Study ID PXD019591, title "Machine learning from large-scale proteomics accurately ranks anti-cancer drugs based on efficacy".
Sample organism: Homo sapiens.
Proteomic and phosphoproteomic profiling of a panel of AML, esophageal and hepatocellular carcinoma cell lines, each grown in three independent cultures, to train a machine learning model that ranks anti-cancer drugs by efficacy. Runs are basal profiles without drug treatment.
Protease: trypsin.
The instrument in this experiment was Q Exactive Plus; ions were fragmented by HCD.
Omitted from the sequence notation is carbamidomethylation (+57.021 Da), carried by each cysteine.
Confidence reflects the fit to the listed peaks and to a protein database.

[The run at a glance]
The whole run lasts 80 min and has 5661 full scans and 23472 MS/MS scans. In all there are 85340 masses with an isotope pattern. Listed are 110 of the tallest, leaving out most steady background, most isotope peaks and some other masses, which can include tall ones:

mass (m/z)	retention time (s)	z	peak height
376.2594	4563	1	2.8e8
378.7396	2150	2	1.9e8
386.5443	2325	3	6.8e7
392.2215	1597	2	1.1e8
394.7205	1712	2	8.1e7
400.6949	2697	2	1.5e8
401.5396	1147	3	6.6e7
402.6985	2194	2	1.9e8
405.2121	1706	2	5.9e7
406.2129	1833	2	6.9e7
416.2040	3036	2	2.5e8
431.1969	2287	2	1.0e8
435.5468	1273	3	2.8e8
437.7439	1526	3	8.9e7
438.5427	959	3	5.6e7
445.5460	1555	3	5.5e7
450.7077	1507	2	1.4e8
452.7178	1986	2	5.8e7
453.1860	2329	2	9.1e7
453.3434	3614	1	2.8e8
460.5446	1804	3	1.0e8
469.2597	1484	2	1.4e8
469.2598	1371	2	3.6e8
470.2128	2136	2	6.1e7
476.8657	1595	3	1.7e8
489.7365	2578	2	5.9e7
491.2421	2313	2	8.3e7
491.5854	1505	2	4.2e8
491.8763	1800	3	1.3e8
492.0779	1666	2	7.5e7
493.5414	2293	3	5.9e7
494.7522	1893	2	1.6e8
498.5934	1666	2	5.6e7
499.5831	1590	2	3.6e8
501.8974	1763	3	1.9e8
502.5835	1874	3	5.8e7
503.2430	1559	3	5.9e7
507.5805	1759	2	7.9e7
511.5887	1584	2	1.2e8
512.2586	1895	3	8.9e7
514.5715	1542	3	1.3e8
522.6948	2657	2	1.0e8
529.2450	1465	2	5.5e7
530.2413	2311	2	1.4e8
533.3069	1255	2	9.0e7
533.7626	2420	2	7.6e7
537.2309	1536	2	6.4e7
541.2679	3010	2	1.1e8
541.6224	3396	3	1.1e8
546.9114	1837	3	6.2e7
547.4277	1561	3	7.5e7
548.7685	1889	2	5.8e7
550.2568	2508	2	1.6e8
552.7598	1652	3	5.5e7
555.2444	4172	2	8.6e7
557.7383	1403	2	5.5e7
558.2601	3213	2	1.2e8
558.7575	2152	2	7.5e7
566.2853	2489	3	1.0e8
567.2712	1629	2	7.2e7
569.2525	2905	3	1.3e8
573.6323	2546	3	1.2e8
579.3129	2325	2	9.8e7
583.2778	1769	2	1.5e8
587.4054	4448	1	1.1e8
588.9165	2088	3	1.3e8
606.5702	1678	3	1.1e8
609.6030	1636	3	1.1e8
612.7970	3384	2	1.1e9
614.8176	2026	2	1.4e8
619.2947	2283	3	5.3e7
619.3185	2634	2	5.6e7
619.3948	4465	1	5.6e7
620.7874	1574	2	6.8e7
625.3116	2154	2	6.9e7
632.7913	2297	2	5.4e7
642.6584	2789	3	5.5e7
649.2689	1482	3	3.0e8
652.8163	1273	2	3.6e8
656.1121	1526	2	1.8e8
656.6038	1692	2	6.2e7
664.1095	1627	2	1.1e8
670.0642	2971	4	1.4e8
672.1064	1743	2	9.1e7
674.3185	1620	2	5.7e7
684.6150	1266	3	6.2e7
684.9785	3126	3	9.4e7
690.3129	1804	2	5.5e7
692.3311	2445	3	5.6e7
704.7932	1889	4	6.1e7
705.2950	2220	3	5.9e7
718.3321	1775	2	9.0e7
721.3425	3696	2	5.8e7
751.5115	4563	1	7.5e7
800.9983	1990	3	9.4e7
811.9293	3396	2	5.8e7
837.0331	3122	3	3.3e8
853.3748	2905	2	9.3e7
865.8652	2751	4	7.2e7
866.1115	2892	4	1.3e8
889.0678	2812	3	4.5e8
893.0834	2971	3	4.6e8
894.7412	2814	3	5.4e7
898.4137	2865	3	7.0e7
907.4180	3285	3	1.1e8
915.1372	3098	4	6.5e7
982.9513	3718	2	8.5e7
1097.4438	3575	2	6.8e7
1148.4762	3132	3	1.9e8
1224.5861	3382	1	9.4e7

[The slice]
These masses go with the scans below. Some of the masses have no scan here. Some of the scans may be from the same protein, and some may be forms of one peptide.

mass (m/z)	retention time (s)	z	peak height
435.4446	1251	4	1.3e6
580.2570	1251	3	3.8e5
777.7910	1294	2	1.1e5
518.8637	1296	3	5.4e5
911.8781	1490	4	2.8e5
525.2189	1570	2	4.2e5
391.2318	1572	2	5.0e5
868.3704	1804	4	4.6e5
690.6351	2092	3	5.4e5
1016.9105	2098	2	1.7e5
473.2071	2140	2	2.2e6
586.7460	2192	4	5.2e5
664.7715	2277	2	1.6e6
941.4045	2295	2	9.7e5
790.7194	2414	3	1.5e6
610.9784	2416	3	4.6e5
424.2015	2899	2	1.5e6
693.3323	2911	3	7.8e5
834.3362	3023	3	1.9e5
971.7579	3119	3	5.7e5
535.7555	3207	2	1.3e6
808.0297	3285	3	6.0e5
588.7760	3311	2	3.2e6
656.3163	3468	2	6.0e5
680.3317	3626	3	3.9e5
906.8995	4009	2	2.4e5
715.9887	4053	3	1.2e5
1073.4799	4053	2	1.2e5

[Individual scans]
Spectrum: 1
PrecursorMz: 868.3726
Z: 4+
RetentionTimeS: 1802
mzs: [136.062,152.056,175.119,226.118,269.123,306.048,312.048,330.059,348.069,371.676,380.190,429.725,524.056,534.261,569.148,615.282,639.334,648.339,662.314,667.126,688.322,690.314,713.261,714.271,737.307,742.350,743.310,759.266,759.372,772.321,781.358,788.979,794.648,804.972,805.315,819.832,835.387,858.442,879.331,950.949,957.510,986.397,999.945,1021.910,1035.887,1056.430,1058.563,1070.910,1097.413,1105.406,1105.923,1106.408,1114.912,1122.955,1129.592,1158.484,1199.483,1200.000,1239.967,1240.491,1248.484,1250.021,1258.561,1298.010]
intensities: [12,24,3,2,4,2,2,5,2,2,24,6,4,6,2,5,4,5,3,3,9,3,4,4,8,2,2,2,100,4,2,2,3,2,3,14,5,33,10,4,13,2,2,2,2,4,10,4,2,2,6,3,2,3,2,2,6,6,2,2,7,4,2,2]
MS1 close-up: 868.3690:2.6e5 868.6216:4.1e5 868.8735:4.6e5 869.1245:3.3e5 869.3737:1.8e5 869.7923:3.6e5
Fragment annotation: y1 +R (175.12), y5 (534.26), y6 +Q (662.31), y7 +P (759.37), y7^2 (380.19), y8 +V (858.44), y8^2 (429.73), y9 +V (957.51), y10 +T (1058.56), y11 +A (1129.59), b6 (713.26), b20^2 (1070.91), b20^3 (714.27), b23^3 +SNA (804.97), y7-17 (742.35), y7-17^2 (371.68), b6-98 (615.28), b8-98 (879.33), b19-98^2 (986.40), b20-98^2 (1021.91), b21-18^2 (1105.41), b24-18^2 (1248.48), b25-18^2 (1298.01), int. PQ (226.12), int. GPN (269.12)
Call: SSSQRS(ph)PS(ph)PGPNHTSNSSNASNATVVPQNSSAR
P(correct): 30%
Runners-up: S(ph)SSQRSPS(ph)PGPNHTSNSSNASNATVVPQNSSAR - 15%; SS(ph)SQRSPS(ph)PGPNHTSNSSNASNATVVPQNSSAR - 10%; SSS(ph)QRSPS(ph)PGPNHTSNSSNASNATVVPQNSSAR - 5%; none of these - 40%
Same sequence; the site is what is uncertain.

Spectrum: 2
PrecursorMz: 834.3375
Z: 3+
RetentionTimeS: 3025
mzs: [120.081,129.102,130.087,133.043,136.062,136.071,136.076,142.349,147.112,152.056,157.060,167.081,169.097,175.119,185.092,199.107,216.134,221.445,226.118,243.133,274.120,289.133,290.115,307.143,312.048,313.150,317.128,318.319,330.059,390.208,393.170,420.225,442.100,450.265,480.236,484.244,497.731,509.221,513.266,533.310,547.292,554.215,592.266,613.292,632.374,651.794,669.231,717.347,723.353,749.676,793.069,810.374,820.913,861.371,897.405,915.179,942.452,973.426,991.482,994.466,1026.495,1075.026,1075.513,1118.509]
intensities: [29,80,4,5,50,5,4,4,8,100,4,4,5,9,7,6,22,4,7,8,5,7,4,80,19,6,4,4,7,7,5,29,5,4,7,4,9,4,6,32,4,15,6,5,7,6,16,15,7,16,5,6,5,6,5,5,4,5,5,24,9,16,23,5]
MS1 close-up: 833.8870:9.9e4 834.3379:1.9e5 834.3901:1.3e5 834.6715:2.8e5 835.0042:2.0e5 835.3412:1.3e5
Fragment annotation: y1 +K (147.11), y2 +C (307.14), y3 +I (420.23), y4 +L (533.31), y5 +V (632.37), y1-18 (129.10), y1-17 (130.09), y2-18 (289.13), y2-17 (290.12), int. PPEDDD (669.23), immonium F (120.08), immonium C(cam) (133.04), immonium Y (136.08)
Call: FSKPPEDDDANS(ph)Y(ph)ENVLICK
P(correct): 50%
Runners-up: FS(ph)KPPEDDDANS(ph)YENVLICK - 20%; FS(ph)KPPEDDDANSY(ph)ENVLICK - 15%
Same sequence; the site is what is uncertain.

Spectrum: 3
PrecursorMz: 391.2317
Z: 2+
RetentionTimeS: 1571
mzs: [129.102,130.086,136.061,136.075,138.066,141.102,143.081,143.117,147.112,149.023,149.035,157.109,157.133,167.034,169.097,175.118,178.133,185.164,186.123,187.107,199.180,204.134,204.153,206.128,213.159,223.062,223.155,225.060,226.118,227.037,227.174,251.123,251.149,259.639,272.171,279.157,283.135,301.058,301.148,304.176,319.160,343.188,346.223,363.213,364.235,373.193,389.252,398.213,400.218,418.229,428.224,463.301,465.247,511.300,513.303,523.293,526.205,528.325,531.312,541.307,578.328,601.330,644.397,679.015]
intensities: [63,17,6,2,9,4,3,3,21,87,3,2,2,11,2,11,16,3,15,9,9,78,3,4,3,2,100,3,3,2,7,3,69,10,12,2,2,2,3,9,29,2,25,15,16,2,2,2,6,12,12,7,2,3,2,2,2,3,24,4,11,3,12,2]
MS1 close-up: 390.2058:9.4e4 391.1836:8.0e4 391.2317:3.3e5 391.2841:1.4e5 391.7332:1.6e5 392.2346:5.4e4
Fragment annotation: y1 +K (147.11), y2 +G (204.13), y3 +N(deam) (319.16), y4 +V (418.23), y5 +L (531.31), y6 +I (644.40), b2 +HI (251.15), b3 +L (364.24), b4 +V (463.30), b5 +N(deam) (578.33), y1-18 (129.10), y1-17 (130.09), y2-18 (186.12), y2-17 (187.11), y3-18 (301.15), y4-18 (400.22), b3-18 (346.22), a2 (223.16), int. LV-28 (185.16), int. IL-28 (199.18), int. LV (213.16), int. IL (227.17)
Call: HILVN(deam)GK
P(correct): 60%
Runners-up: HILVGN(deam)K - 15%; none of these - 25%
The order of two neighbouring residues is in doubt.

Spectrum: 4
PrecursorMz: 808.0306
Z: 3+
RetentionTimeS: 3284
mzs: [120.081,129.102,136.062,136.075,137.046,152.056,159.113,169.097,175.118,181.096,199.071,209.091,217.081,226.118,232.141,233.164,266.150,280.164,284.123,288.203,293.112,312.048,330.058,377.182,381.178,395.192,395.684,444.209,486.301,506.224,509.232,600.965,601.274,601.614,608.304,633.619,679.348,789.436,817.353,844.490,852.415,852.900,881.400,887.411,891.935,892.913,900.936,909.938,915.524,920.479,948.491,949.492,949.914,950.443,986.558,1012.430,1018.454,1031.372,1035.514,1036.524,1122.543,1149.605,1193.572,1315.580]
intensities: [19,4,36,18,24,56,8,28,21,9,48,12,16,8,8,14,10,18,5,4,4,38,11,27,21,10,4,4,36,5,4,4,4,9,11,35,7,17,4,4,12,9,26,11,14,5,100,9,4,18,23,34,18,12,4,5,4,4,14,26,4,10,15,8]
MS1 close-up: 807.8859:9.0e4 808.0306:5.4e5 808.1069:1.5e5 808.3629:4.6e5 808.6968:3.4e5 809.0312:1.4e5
Fragment annotation: y1 +R (175.12), y2 +L (288.20), y4 +PT (486.30), y6^2 +HS(ph) (395.68), y7 +P (887.41), y7^2 (444.21), y8 +M (1018.45), y14^2 (817.35), b2 +(pyro)-QP (209.09), b4 +VS (395.19), y7-98 (789.44), y8-98 (920.48), y10-98 (1122.54), y11-98 (1193.57), y16-98^2 (852.42), y17-98^2 (900.94), b4-18 (377.18), b5-18 (506.22), a2 (181.10), a3 (280.16), int. PPA (266.15), int. PAD (284.12), int. PPAD (381.18), int. PPADQ (509.23), int. PPADQV (608.30)
Call: (pyro)-QPVSEPPADQVASDMPHS(ph)PTLR
P(correct): 99%

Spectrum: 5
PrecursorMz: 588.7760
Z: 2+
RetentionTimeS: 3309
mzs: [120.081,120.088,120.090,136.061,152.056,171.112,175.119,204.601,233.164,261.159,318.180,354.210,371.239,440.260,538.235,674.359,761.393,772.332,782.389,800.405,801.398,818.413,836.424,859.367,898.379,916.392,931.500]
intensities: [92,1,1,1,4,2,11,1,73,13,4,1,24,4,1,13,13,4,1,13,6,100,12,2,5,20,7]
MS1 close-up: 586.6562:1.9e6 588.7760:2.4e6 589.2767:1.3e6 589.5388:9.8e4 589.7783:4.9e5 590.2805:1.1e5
Fragment annotation: y1 +R (175.12), y3 +PV (371.24), y4 +S(ph) (538.24), y6 +SF (772.33), y7 +S (859.37), y8 +G (916.39), b2 +FL (261.16), b3 +G (318.18), y3-17 (354.21), y4-98 (440.26), y6-98 (674.36), y7-98 (761.39), y8-98 (818.41), y8-18 (898.38), y9-98 (931.50), a2 (233.16), int. LG (171.11), immonium F (120.08)
Call: FLGSSFS(ph)PVR
P(correct): 98%

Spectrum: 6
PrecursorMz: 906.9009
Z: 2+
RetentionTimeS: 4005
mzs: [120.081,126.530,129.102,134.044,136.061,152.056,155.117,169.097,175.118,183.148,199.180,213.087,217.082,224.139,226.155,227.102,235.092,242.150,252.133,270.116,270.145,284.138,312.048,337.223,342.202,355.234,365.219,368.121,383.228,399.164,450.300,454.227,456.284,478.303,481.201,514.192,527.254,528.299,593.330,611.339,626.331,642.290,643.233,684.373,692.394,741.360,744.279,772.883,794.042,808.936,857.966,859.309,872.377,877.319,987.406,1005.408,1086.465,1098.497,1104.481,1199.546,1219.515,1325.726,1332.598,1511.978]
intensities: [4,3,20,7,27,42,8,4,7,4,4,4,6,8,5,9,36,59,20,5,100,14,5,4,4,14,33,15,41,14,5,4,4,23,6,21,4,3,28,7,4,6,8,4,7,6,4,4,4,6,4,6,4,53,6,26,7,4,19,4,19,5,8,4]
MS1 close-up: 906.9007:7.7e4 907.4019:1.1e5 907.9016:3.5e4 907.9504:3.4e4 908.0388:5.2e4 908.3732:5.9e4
Fragment annotation: y1 +D (134.04), y2 +T (235.09), y7 (877.32), y8 +K (1005.41), y9 +V (1104.48), y10 +D (1219.52), y11 +L (1332.60), b3 +SS(ph)I (368.12), b4 +L (481.20), y2-18 (217.08), y7-18 (859.31), y8-18 (987.41), y9-18 (1086.47), b3-98 (270.15), b4-98 (383.23), b6-98 (611.34), int. KP (226.16), int. PW (284.14), int. LLD (342.20), int. PWD (399.16), int. LDVK (456.28), int. PWDD (514.19), int. PWDDE (643.23), int. PWDDET (744.28)
Call: SS(ph)ILLDVKPWDDETD
P(correct): 80%
Runners-up: S(ph)SILLDVKPWDDETD - 15%
Same sequence; the site is what is uncertain.

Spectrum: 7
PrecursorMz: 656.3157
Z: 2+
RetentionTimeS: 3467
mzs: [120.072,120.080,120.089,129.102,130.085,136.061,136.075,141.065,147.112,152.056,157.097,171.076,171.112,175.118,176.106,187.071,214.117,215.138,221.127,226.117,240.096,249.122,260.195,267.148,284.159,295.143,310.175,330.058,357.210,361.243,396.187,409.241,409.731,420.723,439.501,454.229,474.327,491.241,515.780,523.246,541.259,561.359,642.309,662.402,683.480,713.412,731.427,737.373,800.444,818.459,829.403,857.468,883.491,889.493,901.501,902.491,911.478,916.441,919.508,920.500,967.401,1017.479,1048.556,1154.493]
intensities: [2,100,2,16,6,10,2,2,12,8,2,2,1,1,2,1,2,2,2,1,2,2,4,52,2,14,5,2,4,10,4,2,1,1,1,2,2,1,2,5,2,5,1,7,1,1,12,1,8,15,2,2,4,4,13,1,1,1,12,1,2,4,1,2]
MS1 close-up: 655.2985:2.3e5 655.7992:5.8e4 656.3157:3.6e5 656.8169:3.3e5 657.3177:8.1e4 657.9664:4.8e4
Fragment annotation: y1 +K (147.11), y2 +L (260.20), y3 +T (361.24), y4 +L (474.33), y5 +S (561.36), y6 +T (662.40), y7 +S(ph) (829.40), y8 +S (916.44), y9 +T (1017.48), b2 +FF (295.14), b3 +T (396.19), y1-18 (129.10), y1-17 (130.09), y7-98 (731.43), y8-98 (818.46), y8-98^2 (409.73), y9-98 (919.51), a2 (267.15), int. LT (215.14), int. FT-28 (221.13), int. FT (249.12), immonium F (120.08)
Call: FFTSS(ph)TSLTLK
P(correct): 95%

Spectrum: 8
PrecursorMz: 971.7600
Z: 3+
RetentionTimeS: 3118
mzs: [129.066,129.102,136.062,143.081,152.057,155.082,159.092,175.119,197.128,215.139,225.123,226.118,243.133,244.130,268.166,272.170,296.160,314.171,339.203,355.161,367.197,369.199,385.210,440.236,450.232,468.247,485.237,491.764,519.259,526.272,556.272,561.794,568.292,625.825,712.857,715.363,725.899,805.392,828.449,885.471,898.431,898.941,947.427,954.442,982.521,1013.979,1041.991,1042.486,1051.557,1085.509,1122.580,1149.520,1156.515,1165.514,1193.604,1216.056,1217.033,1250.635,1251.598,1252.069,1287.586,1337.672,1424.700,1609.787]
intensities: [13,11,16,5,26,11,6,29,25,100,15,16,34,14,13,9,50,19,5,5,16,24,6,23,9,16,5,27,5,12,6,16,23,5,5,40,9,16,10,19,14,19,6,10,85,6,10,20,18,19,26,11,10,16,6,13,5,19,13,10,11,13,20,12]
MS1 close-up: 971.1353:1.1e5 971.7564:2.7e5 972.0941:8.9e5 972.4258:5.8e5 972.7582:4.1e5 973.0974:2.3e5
Fragment annotation: y1 +R (175.12), y3 +GH (369.20), y4 +A (440.24), y5 +Q (568.29), y6 +F (715.36), y7 +L (828.45), y8 +G (885.47), y9 +P (982.52), y9^2 (491.76), y10 +S(ph) (1149.52), y18^2 (947.43), b2 +EI (243.13), b3 +A (314.17), b4 +A (385.21), y10-98^2 (526.27), y11-98 (1122.58), y11-98^2 (561.79), y13-98 (1250.64), y13-98^2 (625.83), y14-98 (1337.67), y15-98 (1424.70), y15-98^2 (712.86), y17-98 (1609.79), y17-98^2 (805.39), y18-98^2 (898.43), y21-98^2 (1041.99), y22-98^2 (1085.51), y23-98^2 (1165.51), y24-98^2 (1216.06), b2-18 (225.12), b3-18 (296.16), b4-18 (367.20), b5-18 (468.25), a2 (215.14), int. GA (129.07), int. AA (143.08), int. PG (155.08), int. AAT-18 (226.12), int. AAT (244.13), int. PGL (268.17), immonium W (159.09), y18-98^2 13C (898.94), y21-98^2 13C (1042.49)
Call: EIAATCSGTEWGQSSGAAS(ph)PGLFQAGHR
P(correct): 99%

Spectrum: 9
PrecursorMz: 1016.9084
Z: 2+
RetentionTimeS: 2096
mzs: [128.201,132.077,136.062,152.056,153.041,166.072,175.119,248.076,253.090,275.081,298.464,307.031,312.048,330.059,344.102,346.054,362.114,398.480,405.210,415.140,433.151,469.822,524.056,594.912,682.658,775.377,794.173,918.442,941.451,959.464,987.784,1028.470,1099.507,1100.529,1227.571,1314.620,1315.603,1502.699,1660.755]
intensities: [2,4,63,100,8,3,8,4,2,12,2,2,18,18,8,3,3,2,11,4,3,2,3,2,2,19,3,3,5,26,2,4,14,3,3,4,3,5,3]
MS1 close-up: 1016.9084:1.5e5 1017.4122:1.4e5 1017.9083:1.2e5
Fragment annotation: y1 +R (175.12), y3 +TE (405.21), y6 +PCI (775.38), y8 +PS (959.46), b2 +NC (275.08), b3 +S (362.11), b4 +A (433.15), y8-18 (941.45), y11-98 (1227.57), y12-98 (1314.62), y14-98 (1502.70), y16-98 (1660.76), b3-18 (344.10), b4-18 (415.14)
Call: NCSASTSQAS(ph)PSPCITER
P(correct): 95%

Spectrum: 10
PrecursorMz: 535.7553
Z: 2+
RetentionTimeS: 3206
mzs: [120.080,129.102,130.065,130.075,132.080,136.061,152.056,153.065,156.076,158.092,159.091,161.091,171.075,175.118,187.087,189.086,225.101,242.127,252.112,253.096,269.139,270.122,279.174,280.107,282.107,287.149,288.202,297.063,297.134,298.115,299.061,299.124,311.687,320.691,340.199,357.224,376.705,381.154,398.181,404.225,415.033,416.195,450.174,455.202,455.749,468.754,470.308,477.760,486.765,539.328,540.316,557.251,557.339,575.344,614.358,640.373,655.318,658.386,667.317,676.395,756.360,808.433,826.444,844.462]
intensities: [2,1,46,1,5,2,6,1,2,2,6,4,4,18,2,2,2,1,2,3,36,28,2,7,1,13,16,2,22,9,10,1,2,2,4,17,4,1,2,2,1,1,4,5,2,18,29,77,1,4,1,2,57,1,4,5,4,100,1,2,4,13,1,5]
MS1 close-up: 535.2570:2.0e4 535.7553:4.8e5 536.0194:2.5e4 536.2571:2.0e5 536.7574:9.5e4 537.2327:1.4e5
Fragment annotation: y1 +R (175.12), y2 +L (288.20), y3 +S(ph) (455.20), y5 +SL (655.32), y6 +T (756.36), b3 +QWT (416.20), y1-17 (158.09), y3-98 (357.22), y4-98 (470.31), y5-98 (557.34), y5-98^2 (279.17), y6-98 (658.39), y7-98 (844.46), b2-18 (297.13), b2-17 (298.12), b3-18 (398.18), a2 (287.15), parent-98^2 (486.77), int. TS-28 (161.09), int. TS-18 (171.08), int. TS (189.09), immonium W (159.09)
Call: QWTSLS(ph)LR
P(correct): 99%

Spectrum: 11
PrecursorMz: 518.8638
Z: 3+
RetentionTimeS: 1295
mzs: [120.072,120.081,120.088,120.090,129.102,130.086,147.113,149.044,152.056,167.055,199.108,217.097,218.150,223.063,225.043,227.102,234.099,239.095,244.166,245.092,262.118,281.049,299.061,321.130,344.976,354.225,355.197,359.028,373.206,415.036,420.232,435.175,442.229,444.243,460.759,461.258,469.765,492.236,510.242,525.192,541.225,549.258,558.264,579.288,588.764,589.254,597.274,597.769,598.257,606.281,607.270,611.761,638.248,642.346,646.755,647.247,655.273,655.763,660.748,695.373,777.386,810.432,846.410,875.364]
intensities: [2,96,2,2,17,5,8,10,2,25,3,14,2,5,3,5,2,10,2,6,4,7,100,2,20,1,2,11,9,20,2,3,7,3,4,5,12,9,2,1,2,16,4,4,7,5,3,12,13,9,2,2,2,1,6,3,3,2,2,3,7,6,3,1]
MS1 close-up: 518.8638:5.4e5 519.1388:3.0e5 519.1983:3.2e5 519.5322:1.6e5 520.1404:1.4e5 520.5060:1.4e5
Fragment annotation: y1 +K (147.11), y3 +PE (373.21), y7 (875.36), b2 +FN (262.12), y1-18 (129.10), y1-17 (130.09), y3-18 (355.20), y4-98 (442.23), y5-98 (579.29), y7-98 (777.39), y9-98^2 (541.23), y12-98^2 (655.27), b2-17 (245.09), immonium F (120.08)
Call: FNGGHS(ph)PTHS(ph)PEK
P(correct): 98%

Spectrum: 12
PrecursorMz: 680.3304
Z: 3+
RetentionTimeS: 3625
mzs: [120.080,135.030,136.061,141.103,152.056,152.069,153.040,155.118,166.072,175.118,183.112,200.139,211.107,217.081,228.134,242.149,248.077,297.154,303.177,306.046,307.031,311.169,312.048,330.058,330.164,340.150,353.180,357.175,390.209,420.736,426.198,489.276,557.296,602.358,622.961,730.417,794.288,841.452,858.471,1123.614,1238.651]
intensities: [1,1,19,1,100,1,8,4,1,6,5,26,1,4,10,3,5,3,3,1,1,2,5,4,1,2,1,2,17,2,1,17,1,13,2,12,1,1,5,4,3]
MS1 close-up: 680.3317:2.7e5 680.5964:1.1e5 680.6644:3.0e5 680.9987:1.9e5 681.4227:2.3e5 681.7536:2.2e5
Fragment annotation: y1 +R (175.12), y2 +Q (303.18), y3 +S (390.21), y4 +V (489.28), y5 +L (602.36), y6 +Q (730.42), y7 +Q (858.47), b2 +NL (228.13), b5 +SEL (557.30), y7-17 (841.45), y7-18^2 (420.74), b2-17 (211.11), b3-18 (297.15), b4-18 (426.20), a2 (200.14), int. LSE (330.16), int. LQD (357.18)
Call: NLSELQDTS(ph)LQQLVSQR
P(correct): 55%
Runners-up: NLSELQDT(ph)SLQQLVSQR - 35%; NLS(ph)ELQDTSLQQLVSQR - 10%
Same sequence; the site is what is uncertain.

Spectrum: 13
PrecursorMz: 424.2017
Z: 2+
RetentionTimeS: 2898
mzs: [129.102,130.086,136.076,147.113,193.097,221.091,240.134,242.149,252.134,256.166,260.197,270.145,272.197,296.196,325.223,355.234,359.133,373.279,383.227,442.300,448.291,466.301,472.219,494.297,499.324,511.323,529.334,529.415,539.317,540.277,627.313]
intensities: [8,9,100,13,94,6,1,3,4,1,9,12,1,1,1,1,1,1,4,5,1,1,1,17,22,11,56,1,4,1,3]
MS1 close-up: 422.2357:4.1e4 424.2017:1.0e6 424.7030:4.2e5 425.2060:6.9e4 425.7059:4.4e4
Fragment annotation: y1 +K (147.11), y2 +L (260.20), y3 +L (373.28), y4 +S(ph) (540.28), y5 +S (627.31), b2 +GY (221.09), y1-18 (129.10), y1-17 (130.09), y4-98 (442.30), y5-98 (529.33), a2 (193.10), immonium Y (136.08)
Call: GYSS(ph)LLK
P(correct): 95%

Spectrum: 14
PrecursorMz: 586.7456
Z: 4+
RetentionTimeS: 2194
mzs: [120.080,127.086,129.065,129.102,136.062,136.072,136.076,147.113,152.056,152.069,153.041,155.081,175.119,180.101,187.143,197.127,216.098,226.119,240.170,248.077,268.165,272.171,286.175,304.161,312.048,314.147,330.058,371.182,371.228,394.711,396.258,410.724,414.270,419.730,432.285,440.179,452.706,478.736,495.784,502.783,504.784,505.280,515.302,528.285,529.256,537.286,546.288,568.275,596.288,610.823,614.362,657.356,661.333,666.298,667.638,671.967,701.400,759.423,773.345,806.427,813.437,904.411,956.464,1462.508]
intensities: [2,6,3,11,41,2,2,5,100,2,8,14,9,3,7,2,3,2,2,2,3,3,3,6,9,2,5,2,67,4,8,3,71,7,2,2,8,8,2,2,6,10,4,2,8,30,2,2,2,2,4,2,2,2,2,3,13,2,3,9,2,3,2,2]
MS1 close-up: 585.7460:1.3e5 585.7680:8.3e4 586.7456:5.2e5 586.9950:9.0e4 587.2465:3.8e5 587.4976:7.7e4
Fragment annotation: y1 +R (175.12), y2 +P (272.17), y5 +TQI (614.36), y6 +S (701.40), y7^2 +H (419.73), y9^2 +LG (504.78), y11^2 +PD (610.82), b2 +TN (216.10), y7-18^2 (410.72), y9-18^2 (495.78)
Call: TNSS(ph)DSERS(ph)PDLGHSTQIPR
P(correct): 30%
Runners-up: TNS(ph)SDSERS(ph)PDLGHSTQIPR - 25%; TNSSDS(ph)ERS(ph)PDLGHSTQIPR - 15%; TNS(ph)S(ph)DSERSPDLGHSTQIPR - 5%; none of these - 25%
Same sequence; the site is what is uncertain.

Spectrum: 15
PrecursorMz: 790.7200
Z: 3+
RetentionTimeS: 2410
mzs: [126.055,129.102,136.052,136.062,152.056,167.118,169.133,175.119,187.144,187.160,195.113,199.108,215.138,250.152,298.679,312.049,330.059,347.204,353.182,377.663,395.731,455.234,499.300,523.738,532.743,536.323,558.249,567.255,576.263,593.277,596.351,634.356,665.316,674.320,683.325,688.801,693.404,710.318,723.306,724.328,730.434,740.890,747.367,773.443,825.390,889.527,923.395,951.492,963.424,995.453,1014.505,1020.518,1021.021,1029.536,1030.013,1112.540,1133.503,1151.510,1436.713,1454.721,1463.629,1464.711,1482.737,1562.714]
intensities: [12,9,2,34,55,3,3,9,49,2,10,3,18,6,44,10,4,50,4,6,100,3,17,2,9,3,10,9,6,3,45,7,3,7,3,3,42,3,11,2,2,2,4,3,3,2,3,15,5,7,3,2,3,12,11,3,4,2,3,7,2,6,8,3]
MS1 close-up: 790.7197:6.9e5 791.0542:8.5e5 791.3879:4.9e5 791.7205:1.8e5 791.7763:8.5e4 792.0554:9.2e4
Fragment annotation: y1 +R (175.12), y5 (499.30), y5^2 (250.15), y6 +P (596.35), y6^2 (298.68), y7 +P (693.40), y7^2 (347.20), y8^2 +P (395.73), y9 +V (889.53), y19^2 (951.49), b2 +TL (215.14), b8 (923.40), b21-98^2 (1021.02), a2 (187.14), int. PP-28 (167.12), int. PP (195.11), int. PSNR (455.23)
Call: TLSS(ph)PSNRPSGETSVPPPPAVGR
P(correct): 70%
Runners-up: TLS(ph)SPSNRPSGETSVPPPPAVGR - 20%
Same sequence; the site is what is uncertain.

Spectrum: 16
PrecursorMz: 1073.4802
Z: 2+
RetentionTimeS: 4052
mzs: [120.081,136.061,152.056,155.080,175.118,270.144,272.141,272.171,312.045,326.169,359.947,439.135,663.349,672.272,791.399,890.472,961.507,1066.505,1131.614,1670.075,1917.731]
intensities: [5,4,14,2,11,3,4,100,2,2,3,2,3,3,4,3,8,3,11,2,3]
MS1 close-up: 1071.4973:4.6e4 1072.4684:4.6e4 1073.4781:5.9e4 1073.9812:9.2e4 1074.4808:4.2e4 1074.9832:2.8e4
Fragment annotation: y1 +R (175.12), y2 +P (272.17), y5 +YLD (663.35), y6 +Q (791.40), y7 +V (890.47), y8 +A (961.51), y10 +GL (1131.61), b3-98 (270.14), int. LDP (326.17)
Call: S(ph)LSTN(deam)GENMGLAVQYLDPR
P(correct): 85%
Runners-up: none of these - 15%

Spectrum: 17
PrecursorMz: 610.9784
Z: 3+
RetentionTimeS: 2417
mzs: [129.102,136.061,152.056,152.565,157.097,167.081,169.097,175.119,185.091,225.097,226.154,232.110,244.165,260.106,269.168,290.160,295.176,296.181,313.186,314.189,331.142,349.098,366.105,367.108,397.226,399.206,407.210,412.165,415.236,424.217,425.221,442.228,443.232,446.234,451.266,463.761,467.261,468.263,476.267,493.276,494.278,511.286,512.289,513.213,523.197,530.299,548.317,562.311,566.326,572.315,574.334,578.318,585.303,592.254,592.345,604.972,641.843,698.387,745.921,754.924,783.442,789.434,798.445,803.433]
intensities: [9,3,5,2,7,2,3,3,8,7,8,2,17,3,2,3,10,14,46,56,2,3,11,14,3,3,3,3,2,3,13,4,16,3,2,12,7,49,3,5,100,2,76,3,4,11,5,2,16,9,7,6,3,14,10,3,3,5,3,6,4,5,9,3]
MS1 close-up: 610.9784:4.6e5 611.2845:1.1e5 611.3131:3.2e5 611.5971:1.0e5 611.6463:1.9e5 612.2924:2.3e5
Fragment annotation: y1 +R (175.12), y4 +PSS (446.23), y7^2 +NRI (415.24), y8^2 +P (463.76), b2 +HS (225.10), b4 +LL (451.27), y6-17 (698.39), y11-98^2 (585.30), y12-98^2 (641.84), y14-98^2 (754.92), y15-98^2 (798.45), parent-98^3 (578.32), parent-18^3 (604.97)
Call: HSLLLSSS(ph)PNRIPSSR
P(correct): 35%
Runners-up: HSLLLS(ph)SSPNRIPSSR - 35%; HSLLLSS(ph)SPNRIPSSR - 20%
Same sequence; the site is what is uncertain.

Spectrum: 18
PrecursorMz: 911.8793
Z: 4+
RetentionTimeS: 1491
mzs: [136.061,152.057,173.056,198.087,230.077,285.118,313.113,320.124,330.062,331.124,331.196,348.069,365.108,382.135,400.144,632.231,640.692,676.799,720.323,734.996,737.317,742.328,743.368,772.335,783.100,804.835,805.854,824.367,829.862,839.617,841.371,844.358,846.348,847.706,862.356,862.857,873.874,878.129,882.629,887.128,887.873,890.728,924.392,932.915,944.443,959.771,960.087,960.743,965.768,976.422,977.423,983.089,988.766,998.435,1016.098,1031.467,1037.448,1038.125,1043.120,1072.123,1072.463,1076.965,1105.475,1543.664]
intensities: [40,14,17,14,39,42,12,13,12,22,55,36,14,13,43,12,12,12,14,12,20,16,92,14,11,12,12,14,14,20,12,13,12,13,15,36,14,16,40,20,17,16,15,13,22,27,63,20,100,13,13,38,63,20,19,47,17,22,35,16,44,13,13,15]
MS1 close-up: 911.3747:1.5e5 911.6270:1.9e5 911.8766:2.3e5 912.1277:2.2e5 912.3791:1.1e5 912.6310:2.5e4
Fragment annotation: y3 +PSK (331.20), y7 (743.37), y9 +SN (944.44), y10 +S (1031.47), y15 (1543.66), y15^2 (772.34), y18^2 +ALH (932.92), y21^3 +NHS (735.00), y24^3 +NSH (847.71), y25^3 +E (890.73), y27^3 +PQ (965.77), b2 +DG (173.06), b3 +G (230.08), b4 +T (331.12), y13-17^2 (676.80), b4-18 (313.11), b5-18 (400.14)
Call: DGGTSYS(ph)PQENSHNHSALHSSNSHSSNPSNNPSK isolated at M+2
P(correct): 55%
Runners-up: DGGTSYSPQENS(ph)HNHSALHSSNSHSSNPSNNPSK isolated at M+2 - 10%; DGGTSYSPQENSHNHS(ph)ALHSSNSHSSNPSNNPSK isolated at M+2 - 10%; DGGTSY(ph)SPQENSHNHSALHSSNSHSSNPSNNPSK isolated at M+2 - 5%; none of these - 20%
Same sequence; the site is what is uncertain.

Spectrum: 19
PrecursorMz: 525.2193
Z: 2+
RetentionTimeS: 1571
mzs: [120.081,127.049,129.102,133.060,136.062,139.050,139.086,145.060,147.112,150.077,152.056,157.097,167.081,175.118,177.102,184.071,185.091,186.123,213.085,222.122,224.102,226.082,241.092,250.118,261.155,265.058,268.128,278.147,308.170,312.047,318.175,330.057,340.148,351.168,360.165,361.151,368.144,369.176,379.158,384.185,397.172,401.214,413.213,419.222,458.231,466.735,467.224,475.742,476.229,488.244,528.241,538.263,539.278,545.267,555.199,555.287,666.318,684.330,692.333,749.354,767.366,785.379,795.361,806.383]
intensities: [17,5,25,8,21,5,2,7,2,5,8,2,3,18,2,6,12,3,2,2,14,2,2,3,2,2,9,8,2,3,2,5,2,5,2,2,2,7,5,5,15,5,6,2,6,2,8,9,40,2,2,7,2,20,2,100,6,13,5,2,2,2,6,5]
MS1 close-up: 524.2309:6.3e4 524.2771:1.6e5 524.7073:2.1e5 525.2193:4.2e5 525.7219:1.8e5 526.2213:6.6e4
Fragment annotation: y1 +R (175.12), y3 +PE (401.21), y4 +G (458.23), y5 +P (555.29), y5^2 (278.15), y6 +E (684.33), y7 +T (785.38), b2 +S(ph)P (265.06), y3-17 (384.19), y5-17 (538.26), y6-18 (666.32), y7-18 (767.37), b2-98 (167.08), b3-98 (268.13), b4-98 (397.17), parent-98^2 (476.23)
Call: S(ph)PTEPGPER
P(correct): 98%

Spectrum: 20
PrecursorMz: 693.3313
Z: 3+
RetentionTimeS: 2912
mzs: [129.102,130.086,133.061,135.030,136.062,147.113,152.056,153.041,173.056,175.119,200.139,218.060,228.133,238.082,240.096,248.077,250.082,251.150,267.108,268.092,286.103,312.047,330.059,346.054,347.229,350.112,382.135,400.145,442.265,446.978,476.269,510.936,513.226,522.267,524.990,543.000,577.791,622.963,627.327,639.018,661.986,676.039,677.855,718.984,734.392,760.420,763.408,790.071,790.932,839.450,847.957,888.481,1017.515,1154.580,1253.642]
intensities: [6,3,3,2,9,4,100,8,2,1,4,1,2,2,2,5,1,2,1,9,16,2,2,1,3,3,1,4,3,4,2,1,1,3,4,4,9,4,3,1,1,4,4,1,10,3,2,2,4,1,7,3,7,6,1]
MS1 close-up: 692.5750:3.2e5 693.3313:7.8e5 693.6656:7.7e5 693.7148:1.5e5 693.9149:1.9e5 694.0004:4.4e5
Fragment annotation: y1 +K (147.11), y3 +SL (347.23), y4 +E (476.27), y7 +ANV (760.42), y8 +Q (888.48), y9 +E (1017.52), y10 +H (1154.58), y10^2 (577.79), y11 +V (1253.64), y11^2 (627.33), y12^2 +T (677.86), y13^2 +L (734.39), y14^2 +I (790.93), y15^2 +N (847.96), y1-18 (129.10), y1-17 (130.09), y15-17^2 (839.45), b3-98 (286.10), b4-98 (400.15), b5-98 (513.23), int. NILT (442.27)
Call: SS(ph)ENILTVHEQANVESLK
P(correct): 55%
Runners-up: S(ph)SENILTVHEQANVESLK - 40%
Same sequence; the site is what is uncertain.

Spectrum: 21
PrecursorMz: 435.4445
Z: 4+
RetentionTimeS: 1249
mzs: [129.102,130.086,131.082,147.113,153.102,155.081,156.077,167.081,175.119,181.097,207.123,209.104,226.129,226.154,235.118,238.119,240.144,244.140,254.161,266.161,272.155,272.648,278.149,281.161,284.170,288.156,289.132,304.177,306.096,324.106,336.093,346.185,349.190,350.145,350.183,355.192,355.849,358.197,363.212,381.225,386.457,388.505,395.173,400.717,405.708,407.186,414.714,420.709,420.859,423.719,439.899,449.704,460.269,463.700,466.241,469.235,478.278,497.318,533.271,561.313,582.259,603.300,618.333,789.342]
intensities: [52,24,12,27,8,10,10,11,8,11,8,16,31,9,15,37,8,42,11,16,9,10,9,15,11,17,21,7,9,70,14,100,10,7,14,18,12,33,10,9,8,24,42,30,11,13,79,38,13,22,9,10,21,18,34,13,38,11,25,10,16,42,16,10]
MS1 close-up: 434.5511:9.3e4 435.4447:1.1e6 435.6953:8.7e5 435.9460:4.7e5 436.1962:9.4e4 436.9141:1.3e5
Fragment annotation: y1 +K (147.11), y2 +H (284.17), y3 +P (381.23), y4 +P (478.28), y7^2 +PGT(ph) (407.19), b2 +RS(ph) (324.11), b4^2 +PR (289.13), b6 +PD (789.34), b6^2 (395.17), b7^2 +H (463.70), y1-18 (129.10), y1-17 (130.09), y2-18 (266.16), y3-18 (363.21), y4-18 (460.27), y5-98 (561.31), y5-98^2 (281.16), y6-98 (618.33), y6-17^2 (350.15), y7-98^2 (358.20), b2-98 (226.13), b2-18 (306.10), b4-98^2 (240.14), b6-98^2 (346.19), b7-98^2 (414.71), b10-98^2 (582.26), int. PG (155.08), int. HP-28 (207.12), int. HP (235.12), int. PR (254.16), int. PGT(ph) (336.09), int. PRPD (466.24), int. PRPDH (603.30)
Call: RS(ph)PRPDHPGT(ph)PPHK
P(correct): 99%

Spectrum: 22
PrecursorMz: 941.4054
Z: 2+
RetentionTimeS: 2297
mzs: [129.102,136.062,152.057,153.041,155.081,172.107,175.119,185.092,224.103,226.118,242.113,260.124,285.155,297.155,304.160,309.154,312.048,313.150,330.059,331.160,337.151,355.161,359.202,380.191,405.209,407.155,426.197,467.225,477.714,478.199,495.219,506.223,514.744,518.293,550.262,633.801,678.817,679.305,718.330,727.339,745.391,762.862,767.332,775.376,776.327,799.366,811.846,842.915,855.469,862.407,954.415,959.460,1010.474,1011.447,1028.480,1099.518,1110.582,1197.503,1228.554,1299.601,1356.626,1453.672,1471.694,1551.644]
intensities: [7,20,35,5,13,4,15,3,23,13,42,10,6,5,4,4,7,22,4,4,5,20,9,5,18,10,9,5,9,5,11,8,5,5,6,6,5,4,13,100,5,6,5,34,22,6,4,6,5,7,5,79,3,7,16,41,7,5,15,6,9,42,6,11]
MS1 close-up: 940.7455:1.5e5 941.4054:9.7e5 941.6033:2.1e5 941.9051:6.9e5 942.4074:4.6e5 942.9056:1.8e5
Fragment annotation: y1 +R (175.12), y2 +E (304.16), y3 +T (405.21), y4 +I (518.29), y6 +PC (775.38), y7 +S (862.41), y8 +P (959.46), y10 +AS(ph) (1197.50), y14 (1551.64), y14^2 (776.33), y15^2 +A (811.85), b3 +AST (260.12), b4 +A (331.16), y9-98 (1028.48), y9-98^2 (514.74), y10-98 (1099.52), y10-98^2 (550.26), y11-98 (1228.55), y12-98 (1299.60), y13-98 (1356.63), y13-98^2 (678.82), y14-98 (1453.67), y14-98^2 (727.34), y15-98^2 (762.86), b3-18 (242.11), b4-18 (313.15), b6-18 (467.23), int. PG (155.08), int. PS (185.09), int. APG (226.12), int. APGA (297.16), int. PGAE (355.16), int. PGAEA (426.20)
Call: ASTAPGAEAS(ph)PSPCITER
P(correct): 99%

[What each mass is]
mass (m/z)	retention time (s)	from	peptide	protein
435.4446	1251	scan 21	RS(ph)PRPDHPGT(ph)PPHK	WEE1
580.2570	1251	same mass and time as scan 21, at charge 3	RS(ph)PRPDHPGT(ph)PPHK	WEE1
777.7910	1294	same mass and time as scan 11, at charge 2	FNGGHS(ph)PTHS(ph)PEK	CD2AP
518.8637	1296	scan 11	FNGGHS(ph)PTHS(ph)PEK	CD2AP
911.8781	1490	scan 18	DGGTSYS(ph)PQENSHNHSALHSSNSHSSNPSNNPSK isolated at M+2 (site uncertain)	WAC
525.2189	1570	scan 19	S(ph)PTEPGPER	WEE1
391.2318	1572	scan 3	HILVN(deam)GK (uncertain)	-
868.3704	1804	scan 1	SSSQRS(ph)PS(ph)PGPNHTSNSSNASNATVVPQNSSAR (only a guess)	WAC, if the peptide is right
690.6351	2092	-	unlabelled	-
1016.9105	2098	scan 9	NCSASTSQAS(ph)PSPCITER	a variant or close relative of ARL6IP4
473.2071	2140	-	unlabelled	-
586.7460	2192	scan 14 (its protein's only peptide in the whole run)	TNSS(ph)DSERS(ph)PDLGHSTQIPR (only a guess)	PACS1, if the peptide is right (rests on one peptide)
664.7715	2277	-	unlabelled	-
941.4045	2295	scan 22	ASTAPGAEAS(ph)PSPCITER	ARL6IP4
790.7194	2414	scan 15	TLSS(ph)PSNRPSGETSVPPPPAVGR (site uncertain)	ATXN2L
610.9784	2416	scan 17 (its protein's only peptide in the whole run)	HSLLLSSS(ph)PNRIPSSR (site uncertain)	PABIR2 (or a close relative) (rests on one peptide)
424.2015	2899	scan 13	GYSS(ph)LLK	DDX5
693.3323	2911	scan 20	SS(ph)ENILTVHEQANVESLK (site uncertain)	DNTTIP2
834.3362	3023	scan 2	FSKPPEDDDANS(ph)Y(ph)ENVLICK (site uncertain)	LAT2
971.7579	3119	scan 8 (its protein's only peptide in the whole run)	EIAATCSGTEWGQSSGAAS(ph)PGLFQAGHR	NUMB (rests on one peptide)
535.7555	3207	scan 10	QWTSLS(ph)LR	LIMA1
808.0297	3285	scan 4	(pyro)-QPVSEPPADQVASDMPHS(ph)PTLR	BCOR
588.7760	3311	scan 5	FLGSSFS(ph)PVR	WEE1
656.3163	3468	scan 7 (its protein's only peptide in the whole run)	FFTSS(ph)TSLTLK	NUP88 (rests on one peptide)
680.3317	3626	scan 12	NLSELQDTS(ph)LQQLVSQR (site uncertain)	DNTTIP2
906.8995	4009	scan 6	SS(ph)ILLDVKPWDDETD (site uncertain)	EEF1B2 (or a close relative)
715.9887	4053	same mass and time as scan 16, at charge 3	S(ph)LSTN(deam)GENMGLAVQYLDPR	MAP3K3
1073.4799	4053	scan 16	S(ph)LSTN(deam)GENMGLAVQYLDPR	MAP3K3

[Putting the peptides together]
- Scans 5, 19 and 21: 3 peptides of Wee1-like protein kinase (WEE1, P30291). These scans cover residues 67-75, 133-142 and 164-177 of its 646 residues.
- Scans 9 and 22: 2 peptides of ADP-ribosylation factor-like protein 6-interacting protein 4 (ARL6IP4, Q66PJ3) or of its close relatives.
- Scans 12 and 20: 2 peptides of Deoxynucleotidyltransferase terminal-interacting protein 2 (DNTTIP2, Q5QJE6). These scans cover residues 273-290 and 322-338 of its 756 residues.